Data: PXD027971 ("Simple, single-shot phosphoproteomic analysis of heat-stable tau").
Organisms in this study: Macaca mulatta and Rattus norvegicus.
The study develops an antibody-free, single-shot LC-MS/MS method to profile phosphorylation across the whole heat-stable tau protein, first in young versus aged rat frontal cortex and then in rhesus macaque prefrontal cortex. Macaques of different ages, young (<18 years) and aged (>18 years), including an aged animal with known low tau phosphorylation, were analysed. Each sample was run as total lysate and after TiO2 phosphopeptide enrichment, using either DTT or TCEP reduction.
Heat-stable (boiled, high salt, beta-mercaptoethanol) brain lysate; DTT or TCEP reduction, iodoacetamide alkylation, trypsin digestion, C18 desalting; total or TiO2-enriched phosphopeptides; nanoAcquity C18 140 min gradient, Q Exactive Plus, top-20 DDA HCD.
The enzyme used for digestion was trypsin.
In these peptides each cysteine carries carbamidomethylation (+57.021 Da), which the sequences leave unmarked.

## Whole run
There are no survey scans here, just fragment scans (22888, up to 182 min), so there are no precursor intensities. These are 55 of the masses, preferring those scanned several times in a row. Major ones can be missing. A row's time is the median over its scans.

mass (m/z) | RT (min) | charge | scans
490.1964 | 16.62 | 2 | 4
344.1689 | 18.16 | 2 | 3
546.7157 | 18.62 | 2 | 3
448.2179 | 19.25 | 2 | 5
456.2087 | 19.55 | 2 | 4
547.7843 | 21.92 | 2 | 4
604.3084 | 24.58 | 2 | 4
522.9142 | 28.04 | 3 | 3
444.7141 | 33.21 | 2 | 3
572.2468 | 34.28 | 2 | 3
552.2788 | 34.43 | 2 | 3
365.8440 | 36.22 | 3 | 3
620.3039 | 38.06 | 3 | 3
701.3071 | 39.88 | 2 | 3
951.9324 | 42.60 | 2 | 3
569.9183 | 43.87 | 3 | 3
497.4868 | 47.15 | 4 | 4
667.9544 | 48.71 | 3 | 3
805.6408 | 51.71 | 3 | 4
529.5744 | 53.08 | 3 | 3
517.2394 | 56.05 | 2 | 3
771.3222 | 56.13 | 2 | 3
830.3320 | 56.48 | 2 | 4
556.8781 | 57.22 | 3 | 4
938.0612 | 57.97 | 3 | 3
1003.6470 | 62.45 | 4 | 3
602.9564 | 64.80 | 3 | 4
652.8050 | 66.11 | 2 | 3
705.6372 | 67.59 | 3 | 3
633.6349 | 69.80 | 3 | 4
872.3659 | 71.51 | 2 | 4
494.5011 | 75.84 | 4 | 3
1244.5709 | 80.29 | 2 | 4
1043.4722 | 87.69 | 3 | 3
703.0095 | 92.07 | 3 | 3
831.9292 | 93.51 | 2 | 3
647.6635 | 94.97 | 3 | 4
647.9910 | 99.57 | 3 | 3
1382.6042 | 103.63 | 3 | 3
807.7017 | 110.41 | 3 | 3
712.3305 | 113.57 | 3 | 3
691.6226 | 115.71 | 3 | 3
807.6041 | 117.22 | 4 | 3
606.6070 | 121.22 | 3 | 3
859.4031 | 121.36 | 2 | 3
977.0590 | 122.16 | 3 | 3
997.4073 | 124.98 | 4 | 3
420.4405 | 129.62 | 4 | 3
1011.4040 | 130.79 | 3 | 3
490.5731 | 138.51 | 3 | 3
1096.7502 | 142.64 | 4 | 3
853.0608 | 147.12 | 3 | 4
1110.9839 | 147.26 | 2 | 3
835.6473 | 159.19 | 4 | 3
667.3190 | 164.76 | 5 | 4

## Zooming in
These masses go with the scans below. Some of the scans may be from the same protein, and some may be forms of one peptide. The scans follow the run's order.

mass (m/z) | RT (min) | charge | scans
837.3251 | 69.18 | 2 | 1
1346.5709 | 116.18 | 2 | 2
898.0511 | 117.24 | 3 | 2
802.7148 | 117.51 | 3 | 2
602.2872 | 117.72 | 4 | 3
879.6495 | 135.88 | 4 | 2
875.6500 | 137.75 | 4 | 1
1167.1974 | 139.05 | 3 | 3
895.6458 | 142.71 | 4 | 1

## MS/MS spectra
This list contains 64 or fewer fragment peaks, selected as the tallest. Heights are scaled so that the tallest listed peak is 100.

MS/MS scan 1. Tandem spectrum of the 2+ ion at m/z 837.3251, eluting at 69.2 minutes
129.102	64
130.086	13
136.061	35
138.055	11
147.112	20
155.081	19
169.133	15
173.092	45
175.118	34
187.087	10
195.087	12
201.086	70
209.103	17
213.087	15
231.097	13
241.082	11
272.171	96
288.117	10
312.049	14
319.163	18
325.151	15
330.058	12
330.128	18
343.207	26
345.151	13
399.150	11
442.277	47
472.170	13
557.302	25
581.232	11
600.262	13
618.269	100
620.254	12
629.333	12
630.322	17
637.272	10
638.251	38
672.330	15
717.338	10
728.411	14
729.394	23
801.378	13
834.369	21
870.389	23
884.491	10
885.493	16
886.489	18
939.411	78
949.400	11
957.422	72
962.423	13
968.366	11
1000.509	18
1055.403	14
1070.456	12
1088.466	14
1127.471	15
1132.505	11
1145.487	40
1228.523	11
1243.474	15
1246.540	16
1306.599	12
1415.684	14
Ions assigned:
175.118  y1 +R
272.171  y2 +P
442.277  y4 +GL
557.302  y5 +D
672.330  y6 +D
801.378  y7 +E
968.366  y8 +S(+79.97)
1055.403  y9 +S
1243.474  y11 +GM
201.086  b2 +AE
330.128  b3 +E
870.389  y8-H3PO4
957.422  y9-H3PO4
1088.466  y10-H3PO4
1145.487  y11-H3PO4
1246.540  y12-H3PO4
173.092  a2
288.117  internal ETG
Plausible peptides:
1) AEETGMSS(+79.97)EDDGLPR [confident]

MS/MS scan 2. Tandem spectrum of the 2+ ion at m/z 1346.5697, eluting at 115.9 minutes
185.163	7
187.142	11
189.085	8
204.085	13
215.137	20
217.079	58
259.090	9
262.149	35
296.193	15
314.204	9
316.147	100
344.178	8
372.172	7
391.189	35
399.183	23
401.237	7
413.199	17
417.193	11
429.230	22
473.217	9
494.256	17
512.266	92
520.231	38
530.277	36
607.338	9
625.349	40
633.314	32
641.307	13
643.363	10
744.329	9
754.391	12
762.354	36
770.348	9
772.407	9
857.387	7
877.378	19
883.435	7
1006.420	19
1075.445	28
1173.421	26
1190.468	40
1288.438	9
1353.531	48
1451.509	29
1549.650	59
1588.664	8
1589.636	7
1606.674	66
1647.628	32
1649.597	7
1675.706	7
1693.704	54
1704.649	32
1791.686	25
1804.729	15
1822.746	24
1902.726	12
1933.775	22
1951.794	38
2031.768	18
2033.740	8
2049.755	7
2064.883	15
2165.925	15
Ions assigned:
262.149  y2 +SR
391.189  y3 +E
520.231  y4 +E
633.314  y5 +L
762.354  y6 +E
877.378  y7 +D
1006.420  y8 +E
1173.421  y9 +S(+79.97)
1288.438  y10 +D
1451.509  y11 +Y
1647.628  y13 +PV
1704.649  y14 +G
1791.686  y15 +S
2049.755  y17 +EE
217.079  b2 +SE
316.147  b3 +V
429.230  b4 +I
530.277  b5 +T
643.363  b6 +I
772.407  b7 +E
1075.445  y9-H3PO4
1190.468  y10-H3PO4
1353.531  y11-H3PO4
1549.650  y13-H3PO4
1606.674  y14-H3PO4
1693.704  y15-H3PO4
1822.746  y16-H3PO4
1902.726  y16-H2O
1951.794  y17-H3PO4
2031.768  y17-H2O
2064.883  y18-H3PO4
2165.925  y19-H3PO4
512.266  b5-H2O
625.349  b6-H2O
754.391  b7-H2O
883.435  b8-H2O
189.085  a2
401.237  a4
187.142  internal IT-CO
215.137  internal IT
259.090  internal EE
296.193  internal VIT-H2O
314.204  internal VIT
344.178  internal TIE
372.172  internal IEE
473.217  internal TIEE
Plausible peptides:
1) SEVITIEESGPVYDS(+79.97)EDELEESR [confident]

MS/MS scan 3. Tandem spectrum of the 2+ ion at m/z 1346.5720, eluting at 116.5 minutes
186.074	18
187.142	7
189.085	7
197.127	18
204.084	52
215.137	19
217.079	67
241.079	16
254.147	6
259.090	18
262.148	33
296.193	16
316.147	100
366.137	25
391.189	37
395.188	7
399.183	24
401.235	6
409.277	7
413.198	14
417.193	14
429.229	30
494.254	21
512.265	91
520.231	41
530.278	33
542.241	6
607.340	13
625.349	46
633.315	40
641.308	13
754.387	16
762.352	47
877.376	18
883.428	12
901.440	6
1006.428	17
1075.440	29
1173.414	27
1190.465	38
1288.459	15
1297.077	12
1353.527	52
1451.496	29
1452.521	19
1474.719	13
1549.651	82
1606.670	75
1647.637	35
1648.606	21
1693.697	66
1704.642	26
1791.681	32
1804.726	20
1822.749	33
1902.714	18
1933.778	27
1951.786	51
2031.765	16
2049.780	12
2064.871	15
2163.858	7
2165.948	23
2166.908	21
Same precursor as scan 2. Shared peaks include that scan's y8, y9, y10, y11, y13, y14, y15 and y17.
Ions assigned:
262.148  y2 +SR
391.189  y3 +E
520.231  y4 +E
633.315  y5 +L
762.352  y6 +E
877.376  y7 +D
1006.428  y8 +E
1173.414  y9 +S(+79.97)
1288.459  y10 +D
1451.496  y11 +Y
1647.637  y13 +PV
1704.642  y14 +G
1791.681  y15 +S
2049.780  y17 +EE
217.079  b2 +SE
316.147  b3 +V
429.229  b4 +I
530.278  b5 +T
901.440  b8 +IEE
1075.440  y9-H3PO4
1190.465  y10-H3PO4
1353.527  y11-H3PO4
1549.651  y13-H3PO4
1606.670  y14-H3PO4
1693.697  y15-H3PO4
1822.749  y16-H3PO4
1902.714  y16-H2O
1951.786  y17-H3PO4
2031.765  y17-H2O
2064.871  y18-H3PO4
512.265  b5-H2O
625.349  b6-H2O
754.387  b7-H2O
883.428  b8-H2O
189.085  a2
401.235  a4
187.142  internal IT-CO
197.127  internal PV
215.137  internal IT
241.079  internal EE-H2O
254.147  internal GPV
259.090  internal EE
Plausible peptides:
1) SEVITIEESGPVYDS(+79.97)EDELEESR [confident]

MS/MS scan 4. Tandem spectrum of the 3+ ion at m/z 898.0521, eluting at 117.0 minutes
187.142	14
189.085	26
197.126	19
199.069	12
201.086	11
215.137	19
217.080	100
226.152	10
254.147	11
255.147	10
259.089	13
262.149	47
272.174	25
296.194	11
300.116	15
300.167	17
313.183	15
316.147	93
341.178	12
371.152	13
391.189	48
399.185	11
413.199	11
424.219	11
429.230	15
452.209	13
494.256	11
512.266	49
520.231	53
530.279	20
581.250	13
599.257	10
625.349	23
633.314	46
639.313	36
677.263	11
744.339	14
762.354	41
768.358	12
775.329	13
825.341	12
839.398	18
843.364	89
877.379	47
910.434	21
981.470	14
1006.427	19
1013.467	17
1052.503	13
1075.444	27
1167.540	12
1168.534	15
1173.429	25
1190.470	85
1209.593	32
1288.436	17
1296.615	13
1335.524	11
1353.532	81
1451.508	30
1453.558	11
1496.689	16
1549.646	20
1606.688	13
Same neutral mass as scan 3, in a different charge state. Shared peaks include scan 3's y4, y5, y6, y7, y8, y9, y10 and y11.
Ions assigned:
262.149  y2 +SR
391.189  y3 +E
520.231  y4 +E
633.314  y5 +L
762.354  y6 +E
877.379  y7 +D
1006.427  y8 +E
1173.429  y9 +S(+79.97)
1288.436  y10 +D
1451.508  y11 +Y
217.080  b2 +SE
316.147  b3 +V
429.230  b4 +I
530.279  b5 +T
744.339  y6-H2O
1075.444  y9-H3PO4
1190.470  y10-H3PO4
1353.532  y11-H3PO4
677.263  y11-H3PO4++
1549.646  y13-H3PO4
775.329  y13-H3PO4++
199.069  b2-H2O
512.266  b5-H2O
625.349  b6-H2O
189.085  a2
187.142  internal IT-CO
197.126  internal PV
215.137  internal IT
254.147  internal GPV
259.089  internal EE
341.178  internal SGPV
371.152  internal ESGP
Plausible peptides:
1) SEVITIEESGPVYDS(+79.97)EDELEESR [confident]

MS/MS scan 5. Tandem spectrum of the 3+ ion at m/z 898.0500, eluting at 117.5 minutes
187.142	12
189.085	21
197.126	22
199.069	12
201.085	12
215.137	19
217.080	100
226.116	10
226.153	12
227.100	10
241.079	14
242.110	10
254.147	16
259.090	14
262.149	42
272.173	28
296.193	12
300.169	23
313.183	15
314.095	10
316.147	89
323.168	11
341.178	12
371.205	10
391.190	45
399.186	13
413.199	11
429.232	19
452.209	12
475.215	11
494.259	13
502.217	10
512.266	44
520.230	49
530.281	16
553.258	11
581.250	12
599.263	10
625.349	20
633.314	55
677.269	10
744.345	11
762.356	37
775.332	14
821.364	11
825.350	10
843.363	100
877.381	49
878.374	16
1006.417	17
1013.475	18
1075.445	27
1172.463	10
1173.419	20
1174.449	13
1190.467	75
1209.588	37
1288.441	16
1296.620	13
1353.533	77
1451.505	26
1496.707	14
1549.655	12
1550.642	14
The same neutral mass as scan 3, at another charge. Shared peaks include scan 3's y4, y5, y6, y7, y8, y9, y10 and y11.
Ions assigned:
262.149  y2 +SR
391.190  y3 +E
520.230  y4 +E
633.314  y5 +L
762.356  y6 +E
877.381  y7 +D
1006.417  y8 +E
1173.419  y9 +S(+79.97)
1288.441  y10 +D
1451.505  y11 +Y
217.080  b2 +SE
316.147  b3 +V
429.232  b4 +I
530.281  b5 +T
502.217  y4-H2O
744.345  y6-H2O
1075.445  y9-H3PO4
1190.467  y10-H3PO4
1353.533  y11-H3PO4
677.269  y11-H3PO4++
1549.655  y13-H3PO4
775.332  y13-H3PO4++
199.069  b2-H2O
512.266  b5-H2O
625.349  b6-H2O
189.085  a2
187.142  internal IT-CO
197.126  internal PV
215.137  internal IT
241.079  internal EE-H2O
242.110  internal SGP
254.147  internal GPV
259.090  internal EE
341.178  internal SGPV
475.215  internal PVYD
Plausible peptides:
1) SEVITIEESGPVYDS(+79.97)EDELEESR [confident]

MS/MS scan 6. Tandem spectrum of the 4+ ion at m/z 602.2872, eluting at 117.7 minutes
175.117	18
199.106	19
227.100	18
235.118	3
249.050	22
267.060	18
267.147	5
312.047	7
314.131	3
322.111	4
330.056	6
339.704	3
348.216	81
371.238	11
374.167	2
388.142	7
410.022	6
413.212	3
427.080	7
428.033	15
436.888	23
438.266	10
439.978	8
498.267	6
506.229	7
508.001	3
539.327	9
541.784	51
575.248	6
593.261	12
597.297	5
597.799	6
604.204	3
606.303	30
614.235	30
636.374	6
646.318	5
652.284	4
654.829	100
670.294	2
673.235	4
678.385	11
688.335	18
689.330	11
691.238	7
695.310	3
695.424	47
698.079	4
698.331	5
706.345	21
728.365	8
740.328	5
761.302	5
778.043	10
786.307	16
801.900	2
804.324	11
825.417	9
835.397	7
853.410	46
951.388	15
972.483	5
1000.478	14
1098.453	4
Ions assigned:
175.117  y1 +R
371.238  y3 +PV
695.424  y6 +PAR
348.216  y6++
498.267  y9++ +GQD
541.784  y10++ +S
606.303  y11++ +E
654.829  y12++ +P
436.888  y12+++
728.365  y13++ +F
801.900  y14++ +F
604.204  b5
691.238  b6 +S
804.324  b7 +I
951.388  b8 +F
1098.453  b9 +F
339.704  y6-NH3++
597.297  y11-H2O++
646.318  y12-NH3++
506.229  b5-H3PO4
593.261  b6-H3PO4
706.345  b7-H3PO4
786.307  b7-H2O
853.410  b8-H3PO4
1000.478  b9-H3PO4
199.106  internal PE-CO
227.100  internal PE
314.131  internal PES
374.167  internal FPE
388.142  internal SGQD
614.235  internal PESGQD
597.799  y11-H2O++ isotope
Plausible peptides:
1) ALS(+79.97)HDSIFFPESGQDPARPVR [confident]

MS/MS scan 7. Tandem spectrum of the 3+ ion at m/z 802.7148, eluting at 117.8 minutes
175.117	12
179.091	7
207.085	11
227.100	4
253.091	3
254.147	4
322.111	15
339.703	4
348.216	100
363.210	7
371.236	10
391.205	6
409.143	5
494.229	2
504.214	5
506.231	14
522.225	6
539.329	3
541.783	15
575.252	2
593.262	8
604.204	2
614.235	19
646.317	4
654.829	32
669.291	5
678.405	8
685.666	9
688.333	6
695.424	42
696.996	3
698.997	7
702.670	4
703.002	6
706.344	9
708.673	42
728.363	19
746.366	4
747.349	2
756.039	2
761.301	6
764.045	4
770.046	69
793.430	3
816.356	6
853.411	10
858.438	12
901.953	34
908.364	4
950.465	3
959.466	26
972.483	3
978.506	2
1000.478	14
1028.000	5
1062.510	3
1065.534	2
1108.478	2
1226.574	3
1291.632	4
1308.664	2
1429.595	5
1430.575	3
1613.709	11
Same neutral mass as scan 6, in a different charge state and at about the same time. Recurring here: that scan's b5, y1, y3, y6, y6++, y10++, y12++ and y13++.
Ions assigned:
175.117  y1 +R
371.236  y3 +PV
695.424  y6 +PAR
348.216  y6++
541.783  y10++
1308.664  y12 +PE
654.829  y12++
728.363  y13++ +F
858.438  y15++ +IF
901.953  y16++ +S
959.466  y17++ +D
1028.000  y18++ +H
685.666  y18+++
604.204  b5
339.703  y6-NH3++
793.430  y7-NH3
978.506  y9-NH3
1065.534  y10-NH3
1291.632  y12-NH3
646.317  y12-NH3++
950.465  y17-H2O++
1062.510  y19-H3PO4++
254.147  b3-H3PO4
391.205  b4-H3PO4
506.231  b5-H3PO4
593.262  b6-H3PO4
706.344  b7-H3PO4
853.411  b8-H3PO4
1000.478  b9-H3PO4
1226.574  b11-H3PO4
1613.709  b15-H3PO4
770.046  precursor-H3PO4+++
227.100  internal PE
253.091  internal HD
614.235  internal PESGQD
Plausible peptides:
1) ALS(+79.97)HDSIFFPESGQDPARPVR [confident]

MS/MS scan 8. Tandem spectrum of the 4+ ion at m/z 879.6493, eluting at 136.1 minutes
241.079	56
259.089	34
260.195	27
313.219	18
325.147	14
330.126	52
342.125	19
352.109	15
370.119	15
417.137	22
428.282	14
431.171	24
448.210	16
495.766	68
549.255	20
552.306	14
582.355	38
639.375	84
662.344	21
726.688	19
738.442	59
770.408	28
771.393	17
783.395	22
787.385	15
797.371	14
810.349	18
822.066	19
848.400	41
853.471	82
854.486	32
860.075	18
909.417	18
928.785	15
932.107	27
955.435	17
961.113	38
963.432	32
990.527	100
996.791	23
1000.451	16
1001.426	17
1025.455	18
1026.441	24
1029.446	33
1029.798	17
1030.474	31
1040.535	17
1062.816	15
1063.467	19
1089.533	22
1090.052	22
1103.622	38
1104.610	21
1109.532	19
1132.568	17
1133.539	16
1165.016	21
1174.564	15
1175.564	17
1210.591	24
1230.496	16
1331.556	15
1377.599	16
Ions assigned:
260.195  y2 +IK
428.282  y4 +PA
582.355  y6 +PG
639.375  y7 +G
738.442  y8 +V
853.471  y9 +D
990.527  y10 +H
495.766  y10++
1103.622  y11 +L
552.306  y11++
1089.533  y20++
726.688  y20+++
783.395  y22+++ +GL
860.075  y24+++ +DD
932.107  y26+++ +SE
961.113  y27+++ +S
1062.816  y30+++ +TGM(+15.99)
330.126  b3 +AEE
431.171  b4 +T
313.219  y3-H2O
1040.535  y20-H3PO4++
241.079  internal EE-H2O
259.089  internal EE
Plausible peptides:
1) AEETGM(+15.99)SSEDDGLPRS(+79.97)PPEMSLLHDVGPGPAIK [leaning]
2) AEETGM(+15.99)SSEDDGLPRSPPEMS(+79.97)LLHDVGPGPAIK [doubtful]
3) AEETGMSSEDDGLPRS(+79.97)PPEM(+15.99)SLLHDVGPGPAIK [doubtful]

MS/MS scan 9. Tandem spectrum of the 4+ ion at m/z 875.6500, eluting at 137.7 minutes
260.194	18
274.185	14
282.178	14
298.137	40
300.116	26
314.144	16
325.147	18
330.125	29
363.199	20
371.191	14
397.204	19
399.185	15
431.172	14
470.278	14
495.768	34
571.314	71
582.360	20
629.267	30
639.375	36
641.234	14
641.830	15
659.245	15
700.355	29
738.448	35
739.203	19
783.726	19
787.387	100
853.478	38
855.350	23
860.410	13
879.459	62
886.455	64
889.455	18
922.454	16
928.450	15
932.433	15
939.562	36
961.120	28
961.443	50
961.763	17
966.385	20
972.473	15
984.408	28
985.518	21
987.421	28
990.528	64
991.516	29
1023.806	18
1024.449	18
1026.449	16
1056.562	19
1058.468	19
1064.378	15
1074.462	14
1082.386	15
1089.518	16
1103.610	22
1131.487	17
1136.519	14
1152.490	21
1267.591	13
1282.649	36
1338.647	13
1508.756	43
Ions assigned:
260.194  y2 +IK
582.360  y6
639.375  y7 +G
738.448  y8 +V
853.478  y9 +D
990.528  y10 +H
495.768  y10++
1103.610  y11 +L
879.459  y17++
1089.518  y20++ +PRS(+79.97)
961.120  y27+++
1023.806  y29+++ +GM
330.125  b3 +AEE
431.172  b4 +T
984.408  b19-H3PO4++
282.178  internal PAI
Plausible peptides:
1) AEETGMSSEDDGLPRS(+79.97)PPEMSLLHDVGPGPAIK [tentative]
2) AEETGMS(+79.97)SEDDGLPRSPPEMSLLHDVGPGPAIK [doubtful]
3) AEETGMSS(+79.97)EDDGLPRSPPEMSLLHDVGPGPAIK [doubtful]

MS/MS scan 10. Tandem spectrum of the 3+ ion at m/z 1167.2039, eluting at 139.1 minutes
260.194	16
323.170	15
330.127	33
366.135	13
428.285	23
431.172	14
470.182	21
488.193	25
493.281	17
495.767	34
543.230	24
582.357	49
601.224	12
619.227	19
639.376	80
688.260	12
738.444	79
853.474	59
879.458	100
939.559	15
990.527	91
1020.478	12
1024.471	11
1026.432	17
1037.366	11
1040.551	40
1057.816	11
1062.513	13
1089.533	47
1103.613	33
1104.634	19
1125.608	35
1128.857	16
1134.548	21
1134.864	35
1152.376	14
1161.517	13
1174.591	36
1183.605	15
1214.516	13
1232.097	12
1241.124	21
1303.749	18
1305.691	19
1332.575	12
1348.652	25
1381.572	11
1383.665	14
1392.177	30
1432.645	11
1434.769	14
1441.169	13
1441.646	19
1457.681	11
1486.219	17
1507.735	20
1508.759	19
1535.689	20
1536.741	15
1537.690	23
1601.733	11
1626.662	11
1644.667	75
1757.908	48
Ions assigned:
260.194  y2 +IK
428.285  y4 +PA
582.357  y6 +PG
639.376  y7 +G
738.444  y8 +V
853.474  y9 +D
990.527  y10 +H
495.767  y10++
1103.613  y11 +L
1434.769  y14 +MSL
1757.908  y17 +PPE
879.458  y17++
1089.533  y20++ +PRS(+79.97)
1174.591  y22++ +GL
1232.097  y23++ +D
1441.169  y27++
330.127  b3 +AEE
431.172  b4 +T
488.193  b5 +G
619.227  b6 +M
1037.366  b10
1152.376  b11 +D
1381.572  b25++
1040.551  y20-H3PO4++
1125.608  y22-H3PO4++
1348.652  y26-H3PO4++
1392.177  y27-H3PO4++
1432.645  y27-NH3++
1457.681  y28-H3PO4++
1486.219  y29-H3PO4++
1536.741  y30-H3PO4++
470.182  b5-H2O
601.224  b6-H2O
688.260  b7-H2O
1644.667  b16-H3PO4
1332.575  b25-H3PO4++
1161.517  precursor-NH3+++
323.170  internal PGPA
Plausible peptides:
1) AEETGMSSEDDGLPRS(+79.97)PPEMSLLHDVGPGPAIK [fairly confident]

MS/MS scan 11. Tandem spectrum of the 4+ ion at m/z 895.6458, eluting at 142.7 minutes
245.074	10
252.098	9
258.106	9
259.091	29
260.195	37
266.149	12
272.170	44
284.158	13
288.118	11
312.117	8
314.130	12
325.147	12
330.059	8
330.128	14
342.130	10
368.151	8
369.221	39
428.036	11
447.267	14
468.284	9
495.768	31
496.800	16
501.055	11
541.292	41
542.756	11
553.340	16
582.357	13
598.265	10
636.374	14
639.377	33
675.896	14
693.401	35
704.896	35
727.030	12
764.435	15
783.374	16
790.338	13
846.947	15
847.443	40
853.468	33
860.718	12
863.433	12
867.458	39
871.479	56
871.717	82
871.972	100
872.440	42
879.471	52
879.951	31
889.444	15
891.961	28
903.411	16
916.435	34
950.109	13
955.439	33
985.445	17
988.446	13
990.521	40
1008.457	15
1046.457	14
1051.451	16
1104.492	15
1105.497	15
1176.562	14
Ions assigned:
260.195  y2 +IK
582.357  y6
639.377  y7 +G
853.468  y9 +DV
990.521  y10 +H
495.768  y10++
879.471  y17++
330.128  b3 +AEE
468.284  y5-NH3
312.117  b3-H2O
Plausible peptides:
1) AEETGMS(+79.97)SEDDGLPRS(+79.97)PPEMSLLHDVGPGPAIK [doubtful]
2) AEETGMSS(+79.97)EDDGLPRS(+79.97)PPEMSLLHDVGPGPAIK [doubtful]
3) AEETGMSSEDDGLPRS(+79.97)PPEMS(+79.97)LLHDVGPGPAIK [doubtful]
4) AEETGMS(+79.97)S(+79.97)EDDGLPRSPPEMSLLHDVGPGPAIK [doubtful]

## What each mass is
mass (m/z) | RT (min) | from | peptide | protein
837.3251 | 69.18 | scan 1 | AEETGMSS(+79.97)EDDGLPR | Cracdl
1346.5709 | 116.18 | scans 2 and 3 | SEVITIEESGPVYDS(+79.97)EDELEESR | Cracdl
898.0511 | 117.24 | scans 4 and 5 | SEVITIEESGPVYDS(+79.97)EDELEESR | Cracdl
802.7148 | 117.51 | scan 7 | ALS(+79.97)HDSIFFPESGQDPARPVR | Cracdl
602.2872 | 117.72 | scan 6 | ALS(+79.97)HDSIFFPESGQDPARPVR | Cracdl
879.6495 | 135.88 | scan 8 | AEETGM(+15.99)SSEDDGLPRS(+79.97)PPEMSLLHDVGPGPAIK (site uncertain) | Cracdl
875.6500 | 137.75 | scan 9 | AEETGMSSEDDGLPRS(+79.97)PPEMSLLHDVGPGPAIK (site uncertain) | Cracdl
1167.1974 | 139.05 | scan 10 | AEETGMSSEDDGLPRS(+79.97)PPEMSLLHDVGPGPAIK | Cracdl
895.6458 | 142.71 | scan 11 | AEETGMS(+79.97)SEDDGLPRS(+79.97)PPEMSLLHDVGPGPAIK (only a guess) | Cracdl, if the peptide is right

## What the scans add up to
- Scans 1, 2, 3, 4, 5, 6, 7, 8, 9 and 10: 4 peptides of CRACD like (Cracdl, A0A8I6AQQ3, Rattus norvegicus). These scans cover residues 88-110, 117-137 and 174-206 of its 1160 residues. Scan 11 may belong here too.